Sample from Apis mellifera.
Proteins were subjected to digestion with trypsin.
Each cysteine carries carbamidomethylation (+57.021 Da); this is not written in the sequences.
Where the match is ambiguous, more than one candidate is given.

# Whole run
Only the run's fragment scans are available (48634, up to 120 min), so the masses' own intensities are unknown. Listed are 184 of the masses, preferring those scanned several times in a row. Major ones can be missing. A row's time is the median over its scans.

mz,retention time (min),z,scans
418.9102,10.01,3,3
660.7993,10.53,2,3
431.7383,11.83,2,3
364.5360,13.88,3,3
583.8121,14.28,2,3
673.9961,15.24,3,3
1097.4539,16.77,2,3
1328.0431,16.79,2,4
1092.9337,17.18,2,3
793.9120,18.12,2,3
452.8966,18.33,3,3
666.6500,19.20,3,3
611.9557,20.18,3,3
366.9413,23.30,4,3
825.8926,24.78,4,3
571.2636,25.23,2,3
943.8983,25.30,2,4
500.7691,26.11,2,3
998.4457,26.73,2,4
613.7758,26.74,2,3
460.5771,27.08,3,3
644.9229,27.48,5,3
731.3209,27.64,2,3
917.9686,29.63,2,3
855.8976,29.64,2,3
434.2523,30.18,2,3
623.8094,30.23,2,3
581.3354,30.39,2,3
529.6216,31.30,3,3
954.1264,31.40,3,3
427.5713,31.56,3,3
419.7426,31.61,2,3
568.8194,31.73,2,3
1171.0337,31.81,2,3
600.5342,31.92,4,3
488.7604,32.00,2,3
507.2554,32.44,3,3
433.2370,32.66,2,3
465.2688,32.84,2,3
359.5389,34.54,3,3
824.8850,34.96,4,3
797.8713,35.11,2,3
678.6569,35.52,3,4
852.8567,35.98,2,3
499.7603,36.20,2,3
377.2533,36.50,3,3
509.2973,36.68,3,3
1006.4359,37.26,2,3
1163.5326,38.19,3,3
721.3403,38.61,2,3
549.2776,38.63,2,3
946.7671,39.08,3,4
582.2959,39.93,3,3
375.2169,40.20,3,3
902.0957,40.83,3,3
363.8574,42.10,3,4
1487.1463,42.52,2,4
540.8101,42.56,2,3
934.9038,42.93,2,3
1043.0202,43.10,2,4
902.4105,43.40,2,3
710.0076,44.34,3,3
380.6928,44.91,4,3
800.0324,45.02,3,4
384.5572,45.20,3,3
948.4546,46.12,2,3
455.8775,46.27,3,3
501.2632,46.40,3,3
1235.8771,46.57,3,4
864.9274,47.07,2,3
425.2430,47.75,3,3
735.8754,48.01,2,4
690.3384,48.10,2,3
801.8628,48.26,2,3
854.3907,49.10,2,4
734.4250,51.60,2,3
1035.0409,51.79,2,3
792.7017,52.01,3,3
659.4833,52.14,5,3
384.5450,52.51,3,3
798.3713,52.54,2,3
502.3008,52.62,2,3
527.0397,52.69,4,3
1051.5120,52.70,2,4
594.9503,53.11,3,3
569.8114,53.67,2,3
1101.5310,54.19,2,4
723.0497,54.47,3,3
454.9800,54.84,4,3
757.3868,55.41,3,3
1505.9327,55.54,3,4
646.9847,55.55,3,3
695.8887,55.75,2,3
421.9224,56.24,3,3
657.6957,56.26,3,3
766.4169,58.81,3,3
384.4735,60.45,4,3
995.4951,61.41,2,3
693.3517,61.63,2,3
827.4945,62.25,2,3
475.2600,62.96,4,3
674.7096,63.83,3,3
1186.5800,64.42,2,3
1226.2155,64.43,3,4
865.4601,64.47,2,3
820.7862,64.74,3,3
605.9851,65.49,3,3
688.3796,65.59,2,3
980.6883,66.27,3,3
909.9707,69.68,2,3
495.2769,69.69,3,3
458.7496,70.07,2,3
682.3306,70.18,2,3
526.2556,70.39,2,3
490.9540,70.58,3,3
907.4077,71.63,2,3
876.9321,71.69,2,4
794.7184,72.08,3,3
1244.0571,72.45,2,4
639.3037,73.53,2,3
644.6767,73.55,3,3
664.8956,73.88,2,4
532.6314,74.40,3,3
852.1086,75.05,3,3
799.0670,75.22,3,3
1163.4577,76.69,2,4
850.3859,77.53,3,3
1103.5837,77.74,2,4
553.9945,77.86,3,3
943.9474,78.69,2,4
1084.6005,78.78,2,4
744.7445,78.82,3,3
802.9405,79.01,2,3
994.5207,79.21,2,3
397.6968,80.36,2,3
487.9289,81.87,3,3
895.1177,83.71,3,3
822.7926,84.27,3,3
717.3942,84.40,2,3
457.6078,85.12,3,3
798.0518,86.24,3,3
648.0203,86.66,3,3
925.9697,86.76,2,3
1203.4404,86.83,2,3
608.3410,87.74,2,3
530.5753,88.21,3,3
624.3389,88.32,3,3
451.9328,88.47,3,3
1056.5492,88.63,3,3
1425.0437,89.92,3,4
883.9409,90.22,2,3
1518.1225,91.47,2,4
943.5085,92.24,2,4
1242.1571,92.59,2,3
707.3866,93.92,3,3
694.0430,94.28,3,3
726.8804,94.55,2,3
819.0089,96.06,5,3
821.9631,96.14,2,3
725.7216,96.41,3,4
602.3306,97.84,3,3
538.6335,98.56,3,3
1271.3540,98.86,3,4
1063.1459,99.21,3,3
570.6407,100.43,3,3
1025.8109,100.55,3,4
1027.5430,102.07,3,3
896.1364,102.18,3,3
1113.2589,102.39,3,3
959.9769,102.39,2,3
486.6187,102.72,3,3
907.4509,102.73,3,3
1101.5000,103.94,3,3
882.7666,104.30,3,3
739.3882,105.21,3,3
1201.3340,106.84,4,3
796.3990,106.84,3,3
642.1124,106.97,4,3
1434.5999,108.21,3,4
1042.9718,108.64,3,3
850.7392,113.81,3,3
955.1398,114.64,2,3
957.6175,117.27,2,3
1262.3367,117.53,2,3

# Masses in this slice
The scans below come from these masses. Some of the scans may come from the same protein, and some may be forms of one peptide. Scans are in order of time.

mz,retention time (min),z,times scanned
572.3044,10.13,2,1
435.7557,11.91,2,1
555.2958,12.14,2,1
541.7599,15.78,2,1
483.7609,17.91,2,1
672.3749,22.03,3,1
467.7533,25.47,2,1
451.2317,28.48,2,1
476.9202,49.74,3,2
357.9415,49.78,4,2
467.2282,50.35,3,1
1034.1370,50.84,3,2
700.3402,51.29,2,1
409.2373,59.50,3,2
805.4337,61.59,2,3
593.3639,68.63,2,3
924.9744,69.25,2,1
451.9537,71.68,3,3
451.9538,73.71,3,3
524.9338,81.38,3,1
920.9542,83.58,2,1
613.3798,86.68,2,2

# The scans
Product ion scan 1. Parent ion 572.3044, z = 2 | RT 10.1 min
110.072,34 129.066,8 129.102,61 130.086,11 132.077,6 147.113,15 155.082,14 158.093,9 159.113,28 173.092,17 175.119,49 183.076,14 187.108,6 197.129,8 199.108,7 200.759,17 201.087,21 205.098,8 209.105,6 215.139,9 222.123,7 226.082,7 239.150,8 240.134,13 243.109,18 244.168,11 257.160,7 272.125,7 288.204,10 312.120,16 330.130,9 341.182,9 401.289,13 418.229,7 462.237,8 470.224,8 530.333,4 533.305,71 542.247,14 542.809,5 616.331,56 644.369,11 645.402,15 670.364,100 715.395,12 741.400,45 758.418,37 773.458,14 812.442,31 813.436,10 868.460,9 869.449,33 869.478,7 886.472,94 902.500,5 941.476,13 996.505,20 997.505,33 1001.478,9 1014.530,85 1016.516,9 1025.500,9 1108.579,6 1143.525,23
Peak labels:
147.113: y1 +K
418.229: y4 +AAE
616.331: y6 +PT
715.395: y7 +V
187.108: b2 +SV
868.460: b9
997.505: b10 +E
129.102: y1-H2O
130.086: y1-NH3
159.113: a2
Leading candidate: SVNQVPTAAEK
Estimated confidence: 0.90
Likely interfering peptide: KQQNNELLR, 2+, precursor 571.82. Ions: y1 175.119, b2 257.160, y2 288.204, y3 401.289, y4 530.333, y5 644.369, y6 758.418, y7 886.472, y8 1014.530

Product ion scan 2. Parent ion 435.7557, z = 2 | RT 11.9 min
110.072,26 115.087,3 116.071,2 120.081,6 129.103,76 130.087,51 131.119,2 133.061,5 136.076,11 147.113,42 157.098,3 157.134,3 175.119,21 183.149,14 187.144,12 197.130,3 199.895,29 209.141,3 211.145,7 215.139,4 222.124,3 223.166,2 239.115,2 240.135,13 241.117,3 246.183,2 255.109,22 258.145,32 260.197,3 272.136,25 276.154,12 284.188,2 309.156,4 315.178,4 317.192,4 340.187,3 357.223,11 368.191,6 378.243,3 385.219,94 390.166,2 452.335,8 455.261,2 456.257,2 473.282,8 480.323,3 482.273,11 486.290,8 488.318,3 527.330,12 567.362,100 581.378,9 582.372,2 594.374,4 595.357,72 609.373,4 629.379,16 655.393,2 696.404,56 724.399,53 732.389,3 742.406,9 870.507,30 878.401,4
Peak labels:
147.113: y1 +K
276.154: y2 +E
486.290: y4 +PI
378.243: y6++ +RL
272.136: b2 +DR
385.219: b3 +L
482.273: b4 +P
595.357: b5 +I
724.399: b6 +E
129.103: y1-H2O
130.087: y1-NH3
258.145: y2-H2O
255.109: b2-NH3
368.191: b3-NH3
357.223: a3
567.362: a5
696.404: a6
870.507: precursor
183.149: internal LP-CO
211.145: internal LP
340.187: internal PIE
Leading candidate: DRLPIEK
Estimated confidence: 0.99

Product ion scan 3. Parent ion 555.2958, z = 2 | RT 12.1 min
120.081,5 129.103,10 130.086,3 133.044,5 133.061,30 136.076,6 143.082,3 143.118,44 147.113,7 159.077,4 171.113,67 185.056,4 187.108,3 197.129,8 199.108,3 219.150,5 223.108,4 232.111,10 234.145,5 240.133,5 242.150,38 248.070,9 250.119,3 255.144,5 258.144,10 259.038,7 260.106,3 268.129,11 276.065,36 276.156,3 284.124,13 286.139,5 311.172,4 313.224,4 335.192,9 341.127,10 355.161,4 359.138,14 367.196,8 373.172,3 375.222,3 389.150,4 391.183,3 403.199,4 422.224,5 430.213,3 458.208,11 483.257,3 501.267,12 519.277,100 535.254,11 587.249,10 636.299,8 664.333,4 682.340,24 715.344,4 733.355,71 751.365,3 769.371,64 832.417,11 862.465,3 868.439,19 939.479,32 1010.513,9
Peak labels:
147.113: y1 +K
234.145: y2 +S
335.192: y3 +T
422.224: y4 +S
519.277: y5 +P
682.340: y6 +Y
769.371: y7 +S
868.439: y8 +V
939.479: y9 +A
1010.513: y10 +A
171.113: b2 +VA
242.150: b3 +A
129.103: y1-H2O
130.086: y1-NH3
501.267: y5-H2O
664.333: y6-H2O
751.365: y7-H2O
143.118: a2
143.082: internal AA
187.108: internal VS
240.133: internal AVS-H2O
258.144: internal AVS
268.129: internal PST-H2O
286.139: internal PST
373.172: internal PSTS
136.076: imm(Y)
Leading candidate: VAAVSYPSTSK
Estimated confidence: 0.99

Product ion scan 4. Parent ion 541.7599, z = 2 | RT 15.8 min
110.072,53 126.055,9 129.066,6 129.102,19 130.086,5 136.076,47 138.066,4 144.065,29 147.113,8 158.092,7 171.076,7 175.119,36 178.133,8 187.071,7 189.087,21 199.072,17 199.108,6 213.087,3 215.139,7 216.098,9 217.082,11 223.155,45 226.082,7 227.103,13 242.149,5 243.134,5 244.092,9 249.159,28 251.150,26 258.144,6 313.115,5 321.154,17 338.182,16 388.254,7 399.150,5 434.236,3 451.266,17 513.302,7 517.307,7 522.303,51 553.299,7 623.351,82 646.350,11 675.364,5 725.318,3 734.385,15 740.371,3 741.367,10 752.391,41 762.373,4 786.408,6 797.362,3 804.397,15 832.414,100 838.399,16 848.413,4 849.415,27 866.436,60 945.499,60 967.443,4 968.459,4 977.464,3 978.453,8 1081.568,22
Peak labels:
175.119: y1 +R
338.182: y2 +Y
451.266: y3 +L
522.303: y4 +A
623.351: y5 +T
752.391: y6 +E
866.436: y7 +N
217.082: b2 +DT
158.092: y1-NH3
321.154: y2-NH3
434.236: y3-NH3
734.385: y6-H2O
849.415: y7-NH3
199.072: b2-H2O
313.115: b3-H2O
189.087: a2
216.098: internal TN
226.082: internal NE-H2O
244.092: internal NE
136.076: imm(Y)
Leading candidate: DTNETALYR
Estimated confidence: 0.99
Likely interfering peptide: HLGEETLQR, 2+, precursor 541.78. Ions: b2 251.150, y4 517.307, y5 646.350, y7 832.414, y8 945.499

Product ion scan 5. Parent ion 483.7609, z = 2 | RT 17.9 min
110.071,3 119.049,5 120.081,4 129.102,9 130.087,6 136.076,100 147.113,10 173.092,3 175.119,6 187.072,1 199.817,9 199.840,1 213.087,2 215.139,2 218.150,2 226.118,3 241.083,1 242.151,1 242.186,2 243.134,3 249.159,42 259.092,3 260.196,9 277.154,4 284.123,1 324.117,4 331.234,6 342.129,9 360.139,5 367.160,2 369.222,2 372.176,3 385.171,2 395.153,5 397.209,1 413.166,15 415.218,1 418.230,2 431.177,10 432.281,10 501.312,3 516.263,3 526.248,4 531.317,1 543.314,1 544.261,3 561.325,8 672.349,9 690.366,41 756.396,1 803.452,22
Peak labels:
147.113: y1 +K
260.196: y2 +I
331.234: y3 +A
432.281: y4 +T
561.325: y5 +E
690.366: y6 +E
803.452: y7 +L
277.154: b2 +YL
129.102: y1-H2O
130.087: y1-NH3
242.186: y2-H2O
543.314: y5-H2O
249.159: a2
173.092: internal TA
215.139: internal LE-CO
241.083: internal EE-H2O
243.134: internal LE
259.092: internal EE
342.129: internal EET-H2O
360.139: internal EET
372.176: internal LEE
415.218: internal ETAI
431.177: internal EETA
136.076: imm(Y)
Leading candidate: YLEETAIK
Estimated confidence: 0.99

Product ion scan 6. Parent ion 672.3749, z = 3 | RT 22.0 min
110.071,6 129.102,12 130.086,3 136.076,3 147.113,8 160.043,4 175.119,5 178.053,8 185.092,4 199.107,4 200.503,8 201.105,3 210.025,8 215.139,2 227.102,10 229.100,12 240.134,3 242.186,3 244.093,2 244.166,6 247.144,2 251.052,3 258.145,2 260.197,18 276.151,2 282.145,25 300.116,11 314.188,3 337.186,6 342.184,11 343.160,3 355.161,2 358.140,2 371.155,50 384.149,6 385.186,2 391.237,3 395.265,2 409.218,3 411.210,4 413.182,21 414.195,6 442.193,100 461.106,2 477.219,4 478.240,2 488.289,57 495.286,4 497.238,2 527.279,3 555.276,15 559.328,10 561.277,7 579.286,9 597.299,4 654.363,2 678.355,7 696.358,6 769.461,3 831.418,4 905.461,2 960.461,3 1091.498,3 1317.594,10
Peak labels:
147.113: y1 +K
260.197: y2 +L
244.166: y4++ +NI
696.358: b11++
129.102: y1-H2O
130.086: y1-NH3
242.186: y2-H2O
247.144: b4-H2O++
110.071: imm(H)
Leading candidate: KRPELLHCNRSHNILK
Estimated confidence: 0.65
Alternatives: none of these (0.35)

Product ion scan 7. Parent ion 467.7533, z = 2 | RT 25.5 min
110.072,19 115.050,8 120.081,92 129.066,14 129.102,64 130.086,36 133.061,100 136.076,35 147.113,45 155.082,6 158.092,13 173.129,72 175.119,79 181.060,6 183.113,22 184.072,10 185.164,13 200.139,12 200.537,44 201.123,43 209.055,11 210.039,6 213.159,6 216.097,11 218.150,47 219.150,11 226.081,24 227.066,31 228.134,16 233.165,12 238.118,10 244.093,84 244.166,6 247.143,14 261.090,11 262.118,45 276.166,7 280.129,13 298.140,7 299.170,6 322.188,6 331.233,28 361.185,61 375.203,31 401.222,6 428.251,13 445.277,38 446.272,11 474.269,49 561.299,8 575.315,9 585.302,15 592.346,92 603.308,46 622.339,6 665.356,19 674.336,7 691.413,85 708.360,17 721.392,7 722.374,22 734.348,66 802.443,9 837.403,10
Peak labels:
147.113: y1 +K
218.150: y2 +A
331.233: y3 +L
445.277: y4 +N
592.346: y5 +F
691.413: y6 +V
244.093: b2 +DQ
129.102: y1-H2O
130.086: y1-NH3
200.139: y2-H2O
201.123: y2-NH3
428.251: y4-NH3
575.315: y5-NH3
802.443: y7-NH3
226.081: b2-H2O
227.066: b2-NH3
216.097: a2
299.170: internal NLA
375.203: internal QVF
120.081: imm(F)
Leading candidate: DQVFNLAK
Estimated confidence: 0.99
Likely interfering peptide: SLMEIADR, 2+, precursor 467.74. Ions: y1 175.119, y3 361.185, y4 474.269, y5 603.308, y6 734.348

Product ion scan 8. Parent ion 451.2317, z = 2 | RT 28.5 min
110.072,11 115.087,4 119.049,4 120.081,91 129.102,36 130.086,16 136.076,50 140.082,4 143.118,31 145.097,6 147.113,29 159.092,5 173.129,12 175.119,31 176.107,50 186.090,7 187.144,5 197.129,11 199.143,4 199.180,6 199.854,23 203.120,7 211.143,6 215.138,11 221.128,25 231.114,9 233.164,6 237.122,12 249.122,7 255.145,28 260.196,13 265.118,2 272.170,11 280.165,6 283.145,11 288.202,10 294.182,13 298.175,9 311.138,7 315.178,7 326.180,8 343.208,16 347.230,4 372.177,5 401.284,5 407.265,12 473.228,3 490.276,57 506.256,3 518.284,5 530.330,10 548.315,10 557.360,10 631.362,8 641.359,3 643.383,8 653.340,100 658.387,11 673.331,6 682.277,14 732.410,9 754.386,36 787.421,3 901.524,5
Peak labels:
175.119: y1 +R
272.170: y2 +P
343.208: y3 +A
490.276: y4 +F
653.340: y5 +Y
754.386: y6 +T
249.122: b2 +FT
255.145: y2-NH3
326.180: y3-NH3
231.114: b2-H2O
221.128: a2
237.122: internal TY-CO
265.118: internal TY
283.145: internal YF-CO
311.138: internal YF
120.081: imm(F)
136.076: imm(Y)
Leading candidate: FTYFAPR
Estimated confidence: 0.99

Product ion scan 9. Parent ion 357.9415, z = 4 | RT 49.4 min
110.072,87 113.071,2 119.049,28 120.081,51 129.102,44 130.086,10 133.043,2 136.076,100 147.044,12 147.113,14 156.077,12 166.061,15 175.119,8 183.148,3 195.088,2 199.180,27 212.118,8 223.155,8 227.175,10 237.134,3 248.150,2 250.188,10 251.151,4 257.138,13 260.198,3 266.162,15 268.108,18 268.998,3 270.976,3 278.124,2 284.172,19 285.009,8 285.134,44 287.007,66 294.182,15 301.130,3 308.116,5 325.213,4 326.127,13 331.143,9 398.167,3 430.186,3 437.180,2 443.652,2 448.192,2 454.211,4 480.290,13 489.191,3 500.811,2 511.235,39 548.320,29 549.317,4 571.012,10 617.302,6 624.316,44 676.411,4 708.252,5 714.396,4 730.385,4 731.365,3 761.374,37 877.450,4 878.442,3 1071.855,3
Peak labels:
147.113: y1 +K
284.172: y2 +H
480.290: y4 +PV
714.396: y6 +FS
877.450: y7 +Y
227.175: b2 +II
129.102: y1-H2O
130.086: y1-NH3
266.162: y2-H2O
549.317: y5-H2O
199.180: a2
326.127: internal GMH
489.191: internal GMHY
110.072: imm(H)
120.081: imm(F)
136.076: imm(Y)
Leading candidate: IIGMHYFSPVHK
Estimated confidence: 0.99

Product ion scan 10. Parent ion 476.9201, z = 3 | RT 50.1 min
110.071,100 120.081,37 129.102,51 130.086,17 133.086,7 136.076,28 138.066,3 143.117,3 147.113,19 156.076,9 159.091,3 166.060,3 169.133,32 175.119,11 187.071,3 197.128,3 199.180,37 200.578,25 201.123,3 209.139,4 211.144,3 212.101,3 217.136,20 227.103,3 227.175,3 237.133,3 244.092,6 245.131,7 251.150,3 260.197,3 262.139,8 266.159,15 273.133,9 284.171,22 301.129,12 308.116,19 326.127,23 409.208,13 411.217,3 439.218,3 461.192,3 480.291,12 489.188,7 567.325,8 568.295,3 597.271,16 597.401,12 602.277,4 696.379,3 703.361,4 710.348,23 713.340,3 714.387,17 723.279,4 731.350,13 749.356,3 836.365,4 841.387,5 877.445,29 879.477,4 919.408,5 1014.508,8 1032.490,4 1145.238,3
The same neutral mass as scan 9, at another charge. The peaks in common include scan 9's b2, y1, y2, y4, y6 and y7.
Peak labels:
147.113: y1 +K
284.171: y2 +H
480.291: y4 +PV
567.325: y5 +S
714.387: y6 +F
877.445: y7 +Y
1014.508: y8 +H
227.175: b2 +II
129.102: y1-H2O
130.086: y1-NH3
266.159: y2-H2O
696.379: y6-H2O
199.180: a2
169.133: internal PV-CO
197.128: internal PV
209.139: internal VH-CO
237.133: internal VH
273.133: internal HY-CO
301.129: internal HY
326.127: internal GMH
489.188: internal GMHY
110.071: imm(H)
120.081: imm(F)
136.076: imm(Y)
Leading candidate: IIGMHYFSPVHK
Estimated confidence: 0.99
Likely interfering peptide: LMIGMFDK, 2+, precursor 477.74. Ions: b2 245.131, y2 262.139, y3 409.208, y5 597.271, y6 710.348, y7 841.387

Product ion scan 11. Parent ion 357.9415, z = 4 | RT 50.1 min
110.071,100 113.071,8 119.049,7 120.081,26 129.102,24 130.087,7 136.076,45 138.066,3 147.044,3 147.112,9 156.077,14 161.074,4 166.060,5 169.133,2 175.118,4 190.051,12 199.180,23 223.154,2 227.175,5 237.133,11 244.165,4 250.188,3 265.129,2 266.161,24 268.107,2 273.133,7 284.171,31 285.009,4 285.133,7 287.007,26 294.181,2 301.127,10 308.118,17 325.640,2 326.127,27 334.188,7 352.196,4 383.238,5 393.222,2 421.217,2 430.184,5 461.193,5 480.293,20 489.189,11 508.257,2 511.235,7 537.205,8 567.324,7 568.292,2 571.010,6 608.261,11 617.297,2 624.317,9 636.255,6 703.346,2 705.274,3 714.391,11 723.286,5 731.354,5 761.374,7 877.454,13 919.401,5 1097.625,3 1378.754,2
The same precursor as scan 9. Shared peaks include that scan's b2, y1, y2, y4, y6 and y7.
Peak labels:
147.112: y1 +K
284.171: y2 +H
383.238: y3 +V
480.293: y4 +P
567.324: y5 +S
714.391: y6 +F
877.454: y7 +Y
227.175: b2 +II
129.102: y1-H2O
130.087: y1-NH3
266.161: y2-H2O
199.180: a2
237.133: internal VH
273.133: internal HY-CO
301.127: internal HY
326.127: internal GMH
334.188: internal PVH
421.217: internal SPVH
489.189: internal GMHY
110.071: imm(H)
120.081: imm(F)
136.076: imm(Y)
Leading candidate: IIGMHYFSPVHK
Estimated confidence: 0.99

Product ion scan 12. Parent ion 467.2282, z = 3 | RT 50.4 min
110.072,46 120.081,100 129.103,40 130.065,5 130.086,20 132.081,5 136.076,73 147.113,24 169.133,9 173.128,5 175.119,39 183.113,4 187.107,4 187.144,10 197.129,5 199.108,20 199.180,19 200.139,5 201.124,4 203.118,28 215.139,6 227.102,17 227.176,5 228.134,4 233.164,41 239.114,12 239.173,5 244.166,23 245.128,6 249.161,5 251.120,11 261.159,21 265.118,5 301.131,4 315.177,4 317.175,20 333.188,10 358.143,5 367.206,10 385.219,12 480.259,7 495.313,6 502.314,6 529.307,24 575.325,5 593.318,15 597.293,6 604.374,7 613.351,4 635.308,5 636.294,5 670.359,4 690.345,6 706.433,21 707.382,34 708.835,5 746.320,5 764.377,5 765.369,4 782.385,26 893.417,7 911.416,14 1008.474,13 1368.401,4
Peak labels:
147.113: y1 +K
385.219: y3 +HT
635.308: y5 +SY
782.385: y6 +F
911.416: y7 +E
1008.474: y8 +P
261.159: b2 +IF
765.369: b6
129.103: y1-H2O
130.086: y1-NH3
367.206: y3-H2O
764.377: y6-H2O
893.417: y7-H2O
233.164: a2
199.108: internal PE-CO
227.102: internal PE
239.114: internal HT
301.131: internal YH
358.143: internal MPE
110.072: imm(H)
120.081: imm(F)
136.076: imm(Y)
Leading candidate: IFMPEFSYHTK
Estimated confidence: 0.99

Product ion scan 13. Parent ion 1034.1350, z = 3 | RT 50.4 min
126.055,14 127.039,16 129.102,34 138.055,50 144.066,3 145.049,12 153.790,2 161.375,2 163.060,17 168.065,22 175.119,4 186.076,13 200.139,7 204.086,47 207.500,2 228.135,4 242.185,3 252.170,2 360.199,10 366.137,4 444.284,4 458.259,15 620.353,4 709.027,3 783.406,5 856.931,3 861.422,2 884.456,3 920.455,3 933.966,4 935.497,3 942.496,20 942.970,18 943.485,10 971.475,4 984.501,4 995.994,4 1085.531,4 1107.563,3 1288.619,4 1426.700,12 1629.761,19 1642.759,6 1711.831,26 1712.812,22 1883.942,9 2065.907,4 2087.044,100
Peak labels:
175.119: y1 +R
360.199: y3 +GQ
620.353: y5 +FL
783.406: y6 +Y
884.456: y7 +T
971.475: y8 +S
1085.531: y9 +N
1426.700: y12 +PML
1642.759: y14 +TD
242.185: b2 +LK
458.259: b4 +TD
138.055: ox HexNAc fragment
144.066: ox HexNAc fragment
168.065: ox HexNAc-2H2O
186.076: ox HexNAc-H2O
204.086: ox HexNAc
366.137: ox HexHexNAc
942.496: Y0++
1883.942: Y0
2087.044: Y1
200.139: internal LN-CO
228.135: internal LN
Leading candidate: LKTDPMLN(HexNAc2Hex5)STYFLGQR
Estimated confidence: 0.90

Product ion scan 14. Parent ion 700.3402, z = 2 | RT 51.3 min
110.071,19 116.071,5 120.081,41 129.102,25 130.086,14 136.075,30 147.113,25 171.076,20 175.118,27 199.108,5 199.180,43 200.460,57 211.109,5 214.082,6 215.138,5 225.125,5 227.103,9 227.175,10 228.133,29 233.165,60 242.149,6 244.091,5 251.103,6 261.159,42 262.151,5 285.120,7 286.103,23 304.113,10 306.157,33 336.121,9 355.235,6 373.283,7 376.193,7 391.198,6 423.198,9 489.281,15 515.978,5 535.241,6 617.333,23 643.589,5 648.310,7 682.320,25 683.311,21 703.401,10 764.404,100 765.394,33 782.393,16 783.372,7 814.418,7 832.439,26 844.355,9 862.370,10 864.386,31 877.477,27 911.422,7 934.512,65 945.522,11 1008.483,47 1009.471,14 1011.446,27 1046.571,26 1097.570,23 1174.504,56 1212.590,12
The same neutral mass as scan 12, in a different charge state. Recurring here: that scan's b2, y1, y6, y7 and y8.
Peak labels:
147.113: y1 +K
782.393: y6
911.422: y7 +E
1008.483: y8 +P
261.159: b2 +IF
129.102: y1-H2O
130.086: y1-NH3
233.165: a2
110.071: imm(H)
120.081: imm(F)
136.075: imm(Y)
Leading candidate: IFMPEFSYHTK
Estimated confidence: 0.98
Likely interfering peptide: LLQTLENTDLIK, 2+, precursor 700.90. Ions: b2 227.175, b3 355.235, y3 373.283, y6 703.401, y7 832.439, y8 945.522, y9 1046.571

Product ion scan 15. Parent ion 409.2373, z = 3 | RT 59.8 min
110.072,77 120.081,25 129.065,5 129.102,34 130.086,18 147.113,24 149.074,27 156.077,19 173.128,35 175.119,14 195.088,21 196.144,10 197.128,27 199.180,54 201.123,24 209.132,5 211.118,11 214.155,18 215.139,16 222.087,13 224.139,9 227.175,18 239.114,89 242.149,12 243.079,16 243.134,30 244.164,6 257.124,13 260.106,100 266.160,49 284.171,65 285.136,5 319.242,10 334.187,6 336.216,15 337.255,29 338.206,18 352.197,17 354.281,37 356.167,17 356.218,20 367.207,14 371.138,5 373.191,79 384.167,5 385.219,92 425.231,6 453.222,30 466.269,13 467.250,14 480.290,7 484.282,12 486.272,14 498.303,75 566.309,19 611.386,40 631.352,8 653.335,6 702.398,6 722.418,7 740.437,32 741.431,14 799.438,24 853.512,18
Peak labels:
147.113: y1 +K
284.171: y2 +H
385.219: y3 +T
498.303: y4 +I
611.386: y5 +I
853.512: y7 +LE
260.106: b2 +MQ
373.191: b3 +L
486.272: b4 +L
129.102: y1-H2O
130.086: y1-NH3
266.160: y2-H2O
367.207: y3-H2O
480.290: y4-H2O
722.418: y6-H2O
243.079: b2-NH3
356.167: b3-NH3
197.128: internal IT-H2O
199.180: internal LL-CO
211.118: internal TH-CO
214.155: internal QL-CO
215.139: internal IT
227.175: internal LL
239.114: internal TH
242.149: internal QL
243.134: internal LE
334.187: internal ITH-H2O
338.206: internal LLE-H2O
352.197: internal ITH
356.218: internal LLE
110.072: imm(H)
Leading candidate: MQLLEIITHK
Estimated confidence: 0.99

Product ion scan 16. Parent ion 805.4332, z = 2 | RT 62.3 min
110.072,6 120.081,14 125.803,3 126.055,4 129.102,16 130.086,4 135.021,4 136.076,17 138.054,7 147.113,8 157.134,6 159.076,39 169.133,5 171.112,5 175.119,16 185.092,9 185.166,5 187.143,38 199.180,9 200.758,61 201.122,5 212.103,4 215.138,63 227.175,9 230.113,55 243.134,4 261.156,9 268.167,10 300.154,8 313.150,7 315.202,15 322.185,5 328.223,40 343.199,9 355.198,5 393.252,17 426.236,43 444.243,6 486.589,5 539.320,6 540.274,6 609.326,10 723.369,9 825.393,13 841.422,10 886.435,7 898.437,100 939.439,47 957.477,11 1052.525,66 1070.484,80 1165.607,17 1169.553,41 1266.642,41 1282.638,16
Peak labels:
175.119: y1 +R
540.274: y4 +YTT
841.422: y7 +PGF
898.437: y8 +G
1070.484: y10 +GD
1169.553: y11 +V
1282.638: y12 +I
215.138: b2 +TI
328.223: b3 +I
187.143: a2
199.180: internal II-CO
212.103: internal GPG
227.175: internal II
120.081: imm(F)
136.076: imm(Y)
Leading candidate: TIIIVGDGPGFYTTR
Estimated confidence: 0.99

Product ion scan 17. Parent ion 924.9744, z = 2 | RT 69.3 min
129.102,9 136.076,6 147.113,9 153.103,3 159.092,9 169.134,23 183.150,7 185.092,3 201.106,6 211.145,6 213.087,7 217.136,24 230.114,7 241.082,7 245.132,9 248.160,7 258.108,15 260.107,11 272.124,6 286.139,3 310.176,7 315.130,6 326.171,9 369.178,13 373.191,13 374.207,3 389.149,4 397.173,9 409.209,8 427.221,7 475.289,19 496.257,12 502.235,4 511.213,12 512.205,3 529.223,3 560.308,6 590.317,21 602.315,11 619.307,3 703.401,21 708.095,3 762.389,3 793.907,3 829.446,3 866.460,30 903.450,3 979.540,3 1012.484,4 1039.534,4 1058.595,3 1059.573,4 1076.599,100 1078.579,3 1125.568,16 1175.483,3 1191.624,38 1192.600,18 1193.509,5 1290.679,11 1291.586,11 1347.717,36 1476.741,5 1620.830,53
Peak labels:
147.113: y1 +K
248.160: y2 +T
475.289: y4 +NL
590.317: y5 +D
703.401: y6 +L
866.460: y7 +Y
979.540: y8 +I
1076.599: y9 +P
1191.624: y10 +D
1290.679: y11 +V
1347.717: y12 +G
1476.741: y13 +E
245.132: b2 +LM
373.191: b3 +Q
502.235: b4 +E
129.102: y1-H2O
1058.595: y9-H2O
1059.573: y9-NH3
793.907: y14-H2O++
217.136: a2
183.150: internal PI-CO
185.092: internal DP-CO
211.145: internal PI
213.087: internal DP
230.114: internal QE-CO
258.108: internal QE
260.107: internal MQ
272.124: internal GVD
286.139: internal EGV
315.130: internal QEG
326.171: internal DPI
369.178: internal GVDP
374.207: internal PIY
389.149: internal MQE
602.315: internal PIYLD
136.076: imm(Y)
Leading candidate: LMQEGVDPIYLDNLTK
Estimated confidence: 0.99

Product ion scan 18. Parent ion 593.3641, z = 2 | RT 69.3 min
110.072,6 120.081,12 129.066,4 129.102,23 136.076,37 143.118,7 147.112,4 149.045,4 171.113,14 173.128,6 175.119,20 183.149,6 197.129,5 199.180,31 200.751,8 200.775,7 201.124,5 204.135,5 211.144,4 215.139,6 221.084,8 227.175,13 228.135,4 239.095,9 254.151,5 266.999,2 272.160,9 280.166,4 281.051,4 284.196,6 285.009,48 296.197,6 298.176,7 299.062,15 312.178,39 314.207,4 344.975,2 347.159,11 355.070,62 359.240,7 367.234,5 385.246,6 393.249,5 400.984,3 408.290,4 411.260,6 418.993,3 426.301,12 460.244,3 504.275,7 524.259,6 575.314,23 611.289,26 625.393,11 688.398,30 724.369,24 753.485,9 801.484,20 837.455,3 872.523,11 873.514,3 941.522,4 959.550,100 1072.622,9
Peak labels:
175.119: y1 +R
359.240: y3 +AI
575.314: y5 +SE
688.398: y6 +L
801.484: y7 +L
872.523: y8 +A
959.550: y9 +S
227.175: b2 +IL
314.207: b3 +S
385.246: b4 +A
296.197: b3-H2O
367.234: b4-H2O
199.180: a2
254.151: internal LSA-H2O
272.160: internal LSA
Leading candidate: ILSALLSEAIR
Estimated confidence: 0.99

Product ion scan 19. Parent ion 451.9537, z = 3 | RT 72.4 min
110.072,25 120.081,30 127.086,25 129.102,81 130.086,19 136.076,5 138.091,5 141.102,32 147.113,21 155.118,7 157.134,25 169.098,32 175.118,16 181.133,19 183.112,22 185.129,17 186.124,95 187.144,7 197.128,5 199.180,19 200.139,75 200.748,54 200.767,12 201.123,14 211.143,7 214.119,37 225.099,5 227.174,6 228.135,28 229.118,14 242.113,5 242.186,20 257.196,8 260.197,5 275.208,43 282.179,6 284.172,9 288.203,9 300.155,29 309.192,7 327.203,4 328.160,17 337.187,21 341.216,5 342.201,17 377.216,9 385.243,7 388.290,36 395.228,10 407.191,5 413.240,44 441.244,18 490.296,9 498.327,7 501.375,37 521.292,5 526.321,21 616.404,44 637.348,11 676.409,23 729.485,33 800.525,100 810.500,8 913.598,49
Peak labels:
147.113: y1 +K
275.208: y2 +K
388.290: y3 +L
501.375: y4 +I
616.404: y5 +D
729.485: y6 +L
800.525: y7 +A
913.598: y8 +L
214.119: b2 +NV
328.160: b3 +N
441.244: b4 +L
129.102: y1-H2O
130.086: y1-NH3
257.196: y2-H2O
186.124: a2
300.155: internal ALD
327.203: internal VNL
341.216: internal NLL
342.201: internal LDI
413.240: internal LALD
Leading candidate: NVNLLALDILKK
Estimated confidence: 0.99

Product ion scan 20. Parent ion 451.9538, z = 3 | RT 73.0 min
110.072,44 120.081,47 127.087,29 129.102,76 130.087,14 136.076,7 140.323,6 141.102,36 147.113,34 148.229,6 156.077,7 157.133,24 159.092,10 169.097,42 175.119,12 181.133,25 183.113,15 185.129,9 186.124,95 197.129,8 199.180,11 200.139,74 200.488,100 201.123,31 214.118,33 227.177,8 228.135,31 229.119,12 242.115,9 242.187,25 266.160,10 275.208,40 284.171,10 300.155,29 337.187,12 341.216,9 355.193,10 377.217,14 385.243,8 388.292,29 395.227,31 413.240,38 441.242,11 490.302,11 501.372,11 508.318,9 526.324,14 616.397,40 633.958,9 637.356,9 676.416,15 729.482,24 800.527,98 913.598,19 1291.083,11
The same precursor as scan 19. Recurring here: scan 19's y1, y2, y3, y4, y5, y6, y7 and y8.
Peak labels:
147.113: y1 +K
275.208: y2 +K
388.292: y3 +L
501.372: y4 +I
616.397: y5 +D
729.482: y6 +L
800.527: y7 +A
913.598: y8 +L
214.118: b2 +NV
441.242: b4 +NL
129.102: y1-H2O
130.087: y1-NH3
186.124: a2
300.155: internal ALD
341.216: internal NLL
413.240: internal LALD
Leading candidate: NVNLLALDILKK
Estimated confidence: 0.99

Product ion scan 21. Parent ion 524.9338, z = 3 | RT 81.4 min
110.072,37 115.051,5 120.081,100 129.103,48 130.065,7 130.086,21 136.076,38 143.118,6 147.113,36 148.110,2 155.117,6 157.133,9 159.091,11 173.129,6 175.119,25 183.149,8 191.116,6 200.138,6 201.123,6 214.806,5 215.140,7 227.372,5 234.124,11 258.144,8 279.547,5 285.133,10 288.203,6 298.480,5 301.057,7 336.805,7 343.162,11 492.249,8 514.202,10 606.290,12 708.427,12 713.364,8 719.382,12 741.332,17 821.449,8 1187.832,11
Peak labels:
147.113: y1 +K
492.249: y4 +DMV
606.290: y5 +N
719.382: y6 +L
713.364: y13++
285.133: b2 +FH
514.202: b5 +GGD
741.332: b7 +IN
129.103: y1-H2O
130.086: y1-NH3
115.051: internal GG
343.162: internal DIN
110.072: imm(H)
120.081: imm(F)
Leading candidate: FHGGDINILNDMVK
Estimated confidence: 0.99

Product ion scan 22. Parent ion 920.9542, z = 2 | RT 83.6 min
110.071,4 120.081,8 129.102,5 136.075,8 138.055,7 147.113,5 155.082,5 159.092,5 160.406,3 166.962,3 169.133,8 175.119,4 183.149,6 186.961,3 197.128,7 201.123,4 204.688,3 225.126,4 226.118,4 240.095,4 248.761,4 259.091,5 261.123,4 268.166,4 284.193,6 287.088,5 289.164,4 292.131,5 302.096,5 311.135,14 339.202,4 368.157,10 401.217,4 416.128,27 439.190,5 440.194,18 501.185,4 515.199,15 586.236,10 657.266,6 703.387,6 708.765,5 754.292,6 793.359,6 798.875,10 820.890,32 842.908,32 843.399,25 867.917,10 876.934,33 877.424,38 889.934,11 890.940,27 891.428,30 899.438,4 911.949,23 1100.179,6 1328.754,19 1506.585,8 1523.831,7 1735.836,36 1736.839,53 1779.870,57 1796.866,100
Peak labels: no assignments
Leading candidate: unassigned

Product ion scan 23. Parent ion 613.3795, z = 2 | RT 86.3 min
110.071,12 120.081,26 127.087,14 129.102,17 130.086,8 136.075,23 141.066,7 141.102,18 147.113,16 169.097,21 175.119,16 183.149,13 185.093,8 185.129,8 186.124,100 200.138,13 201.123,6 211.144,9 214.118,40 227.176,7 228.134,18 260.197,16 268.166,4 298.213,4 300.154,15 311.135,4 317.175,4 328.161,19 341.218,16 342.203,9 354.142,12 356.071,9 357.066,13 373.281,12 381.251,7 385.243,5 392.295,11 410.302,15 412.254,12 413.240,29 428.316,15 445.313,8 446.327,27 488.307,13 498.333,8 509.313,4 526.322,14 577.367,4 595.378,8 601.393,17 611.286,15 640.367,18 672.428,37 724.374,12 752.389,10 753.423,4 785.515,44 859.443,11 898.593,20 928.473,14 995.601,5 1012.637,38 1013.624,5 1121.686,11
Compared with scan 19, this peptide measures about 128.09 Da lighter. Recurring here: scan 19's b2, b3 and y1. Moved by the same mass: that scan's y3 to 260.197 (y2 here), y4 to 373.281 (y3 here), y5 to 488.307 (y4 here), y6 to 601.393 (y5 here), y7 to 672.428 (y6 here).
Peak labels:
147.113: y1 +K
260.197: y2 +L
373.281: y3 +I
488.307: y4 +D
601.393: y5 +L
672.428: y6 +A
785.515: y7 +L
898.593: y8 +L
1012.637: y9 +N
214.118: b2 +NV
328.161: b3 +N
129.102: y1-H2O
130.086: y1-NH3
311.135: b3-NH3
186.124: a2
298.213: internal LLA
300.154: internal ALD
341.218: internal NLL
342.203: internal LDI
412.254: internal NLLA
413.240: internal LALD
Leading candidate: NVNLLALDILK
Estimated confidence: 0.99

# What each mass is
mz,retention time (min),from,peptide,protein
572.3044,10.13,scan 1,SVNQVPTAAEK,Fasciclin-1 isoform X5 (A0A7M7MN20)
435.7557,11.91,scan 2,DRLPIEK,Fasciclin-1 isoform X5 (A0A7M7MN20)
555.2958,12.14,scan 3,VAAVSYPSTSK,Fasciclin-1 isoform X5 (A0A7M7MN20)
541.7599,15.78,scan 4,DTNETALYR,"Trifunctional enzyme subunit alpha, mitochondrial (A0A7M7R7K7)"
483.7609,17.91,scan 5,YLEETAIK,"Trifunctional enzyme subunit alpha, mitochondrial (A0A7M7R7K7)"
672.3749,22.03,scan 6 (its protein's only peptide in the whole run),KRPELLHCNRSHNILK (uncertain),"Activating molecule in BECN1-regulated autophagy protein 1 isoform X1 (A0A7M7GWT2), if the peptide is right (rests on one peptide)"
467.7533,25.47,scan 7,DQVFNLAK,"Trifunctional enzyme subunit alpha, mitochondrial (A0A7M7R7K7)"
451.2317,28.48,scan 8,FTYFAPR,Fasciclin-1 isoform X5 (A0A7M7MN20)
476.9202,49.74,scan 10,IIGMHYFSPVHK,"Trifunctional enzyme subunit alpha, mitochondrial (A0A7M7R7K7)"
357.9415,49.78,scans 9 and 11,IIGMHYFSPVHK,"Trifunctional enzyme subunit alpha, mitochondrial (A0A7M7R7K7)"
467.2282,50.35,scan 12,IFMPEFSYHTK,Fasciclin-1 isoform X5 (A0A7M7MN20)
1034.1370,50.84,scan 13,LKTDPMLN(HexNAc2Hex5)STYFLGQR,Fasciclin-1 isoform X5 (A0A7M7MN20)
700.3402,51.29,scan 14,IFMPEFSYHTK,Fasciclin-1 isoform X5 (A0A7M7MN20)
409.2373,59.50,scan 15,MQLLEIITHK,"Trifunctional enzyme subunit alpha, mitochondrial (A0A7M7R7K7)"
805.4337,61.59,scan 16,TIIIVGDGPGFYTTR,"Trifunctional enzyme subunit alpha, mitochondrial (A0A7M7R7K7)"
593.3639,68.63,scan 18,ILSALLSEAIR,"Trifunctional enzyme subunit alpha, mitochondrial (A0A7M7R7K7)"
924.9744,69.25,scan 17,LMQEGVDPIYLDNLTK,"Trifunctional enzyme subunit alpha, mitochondrial (A0A7M7R7K7)"
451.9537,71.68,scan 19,NVNLLALDILKK,"Trifunctional enzyme subunit alpha, mitochondrial (A0A7M7R7K7)"
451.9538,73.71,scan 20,NVNLLALDILKK,"Trifunctional enzyme subunit alpha, mitochondrial (A0A7M7R7K7)"
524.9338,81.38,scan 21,FHGGDINILNDMVK,"Trifunctional enzyme subunit alpha, mitochondrial (A0A7M7R7K7)"
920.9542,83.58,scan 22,no label,-
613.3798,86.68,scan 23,NVNLLALDILK,"Trifunctional enzyme subunit alpha, mitochondrial (A0A7M7R7K7)"

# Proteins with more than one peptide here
- Scans 1, 2, 3, 8, 12, 13 and 14: 6 peptides of Fasciclin-1 isoform X5 (LOC411344, A0A7M7MN20). These scans cover residues 405-411, 416-426, 484-499, 513-519, 525-535 and 537-547 of its 670 residues.
- Scans 4, 5, 7, 9, 10, 11, 15, 16, 17, 18, 19, 20, 21 and 23: 11 peptides of Trifunctional enzyme subunit alpha, mitochondrial (410325, A0A7M7R7K7). These scans cover residues 240-247, 282-289, 393-401, 496-517, 537-578, 613-626 and 649-660 of its 764 residues.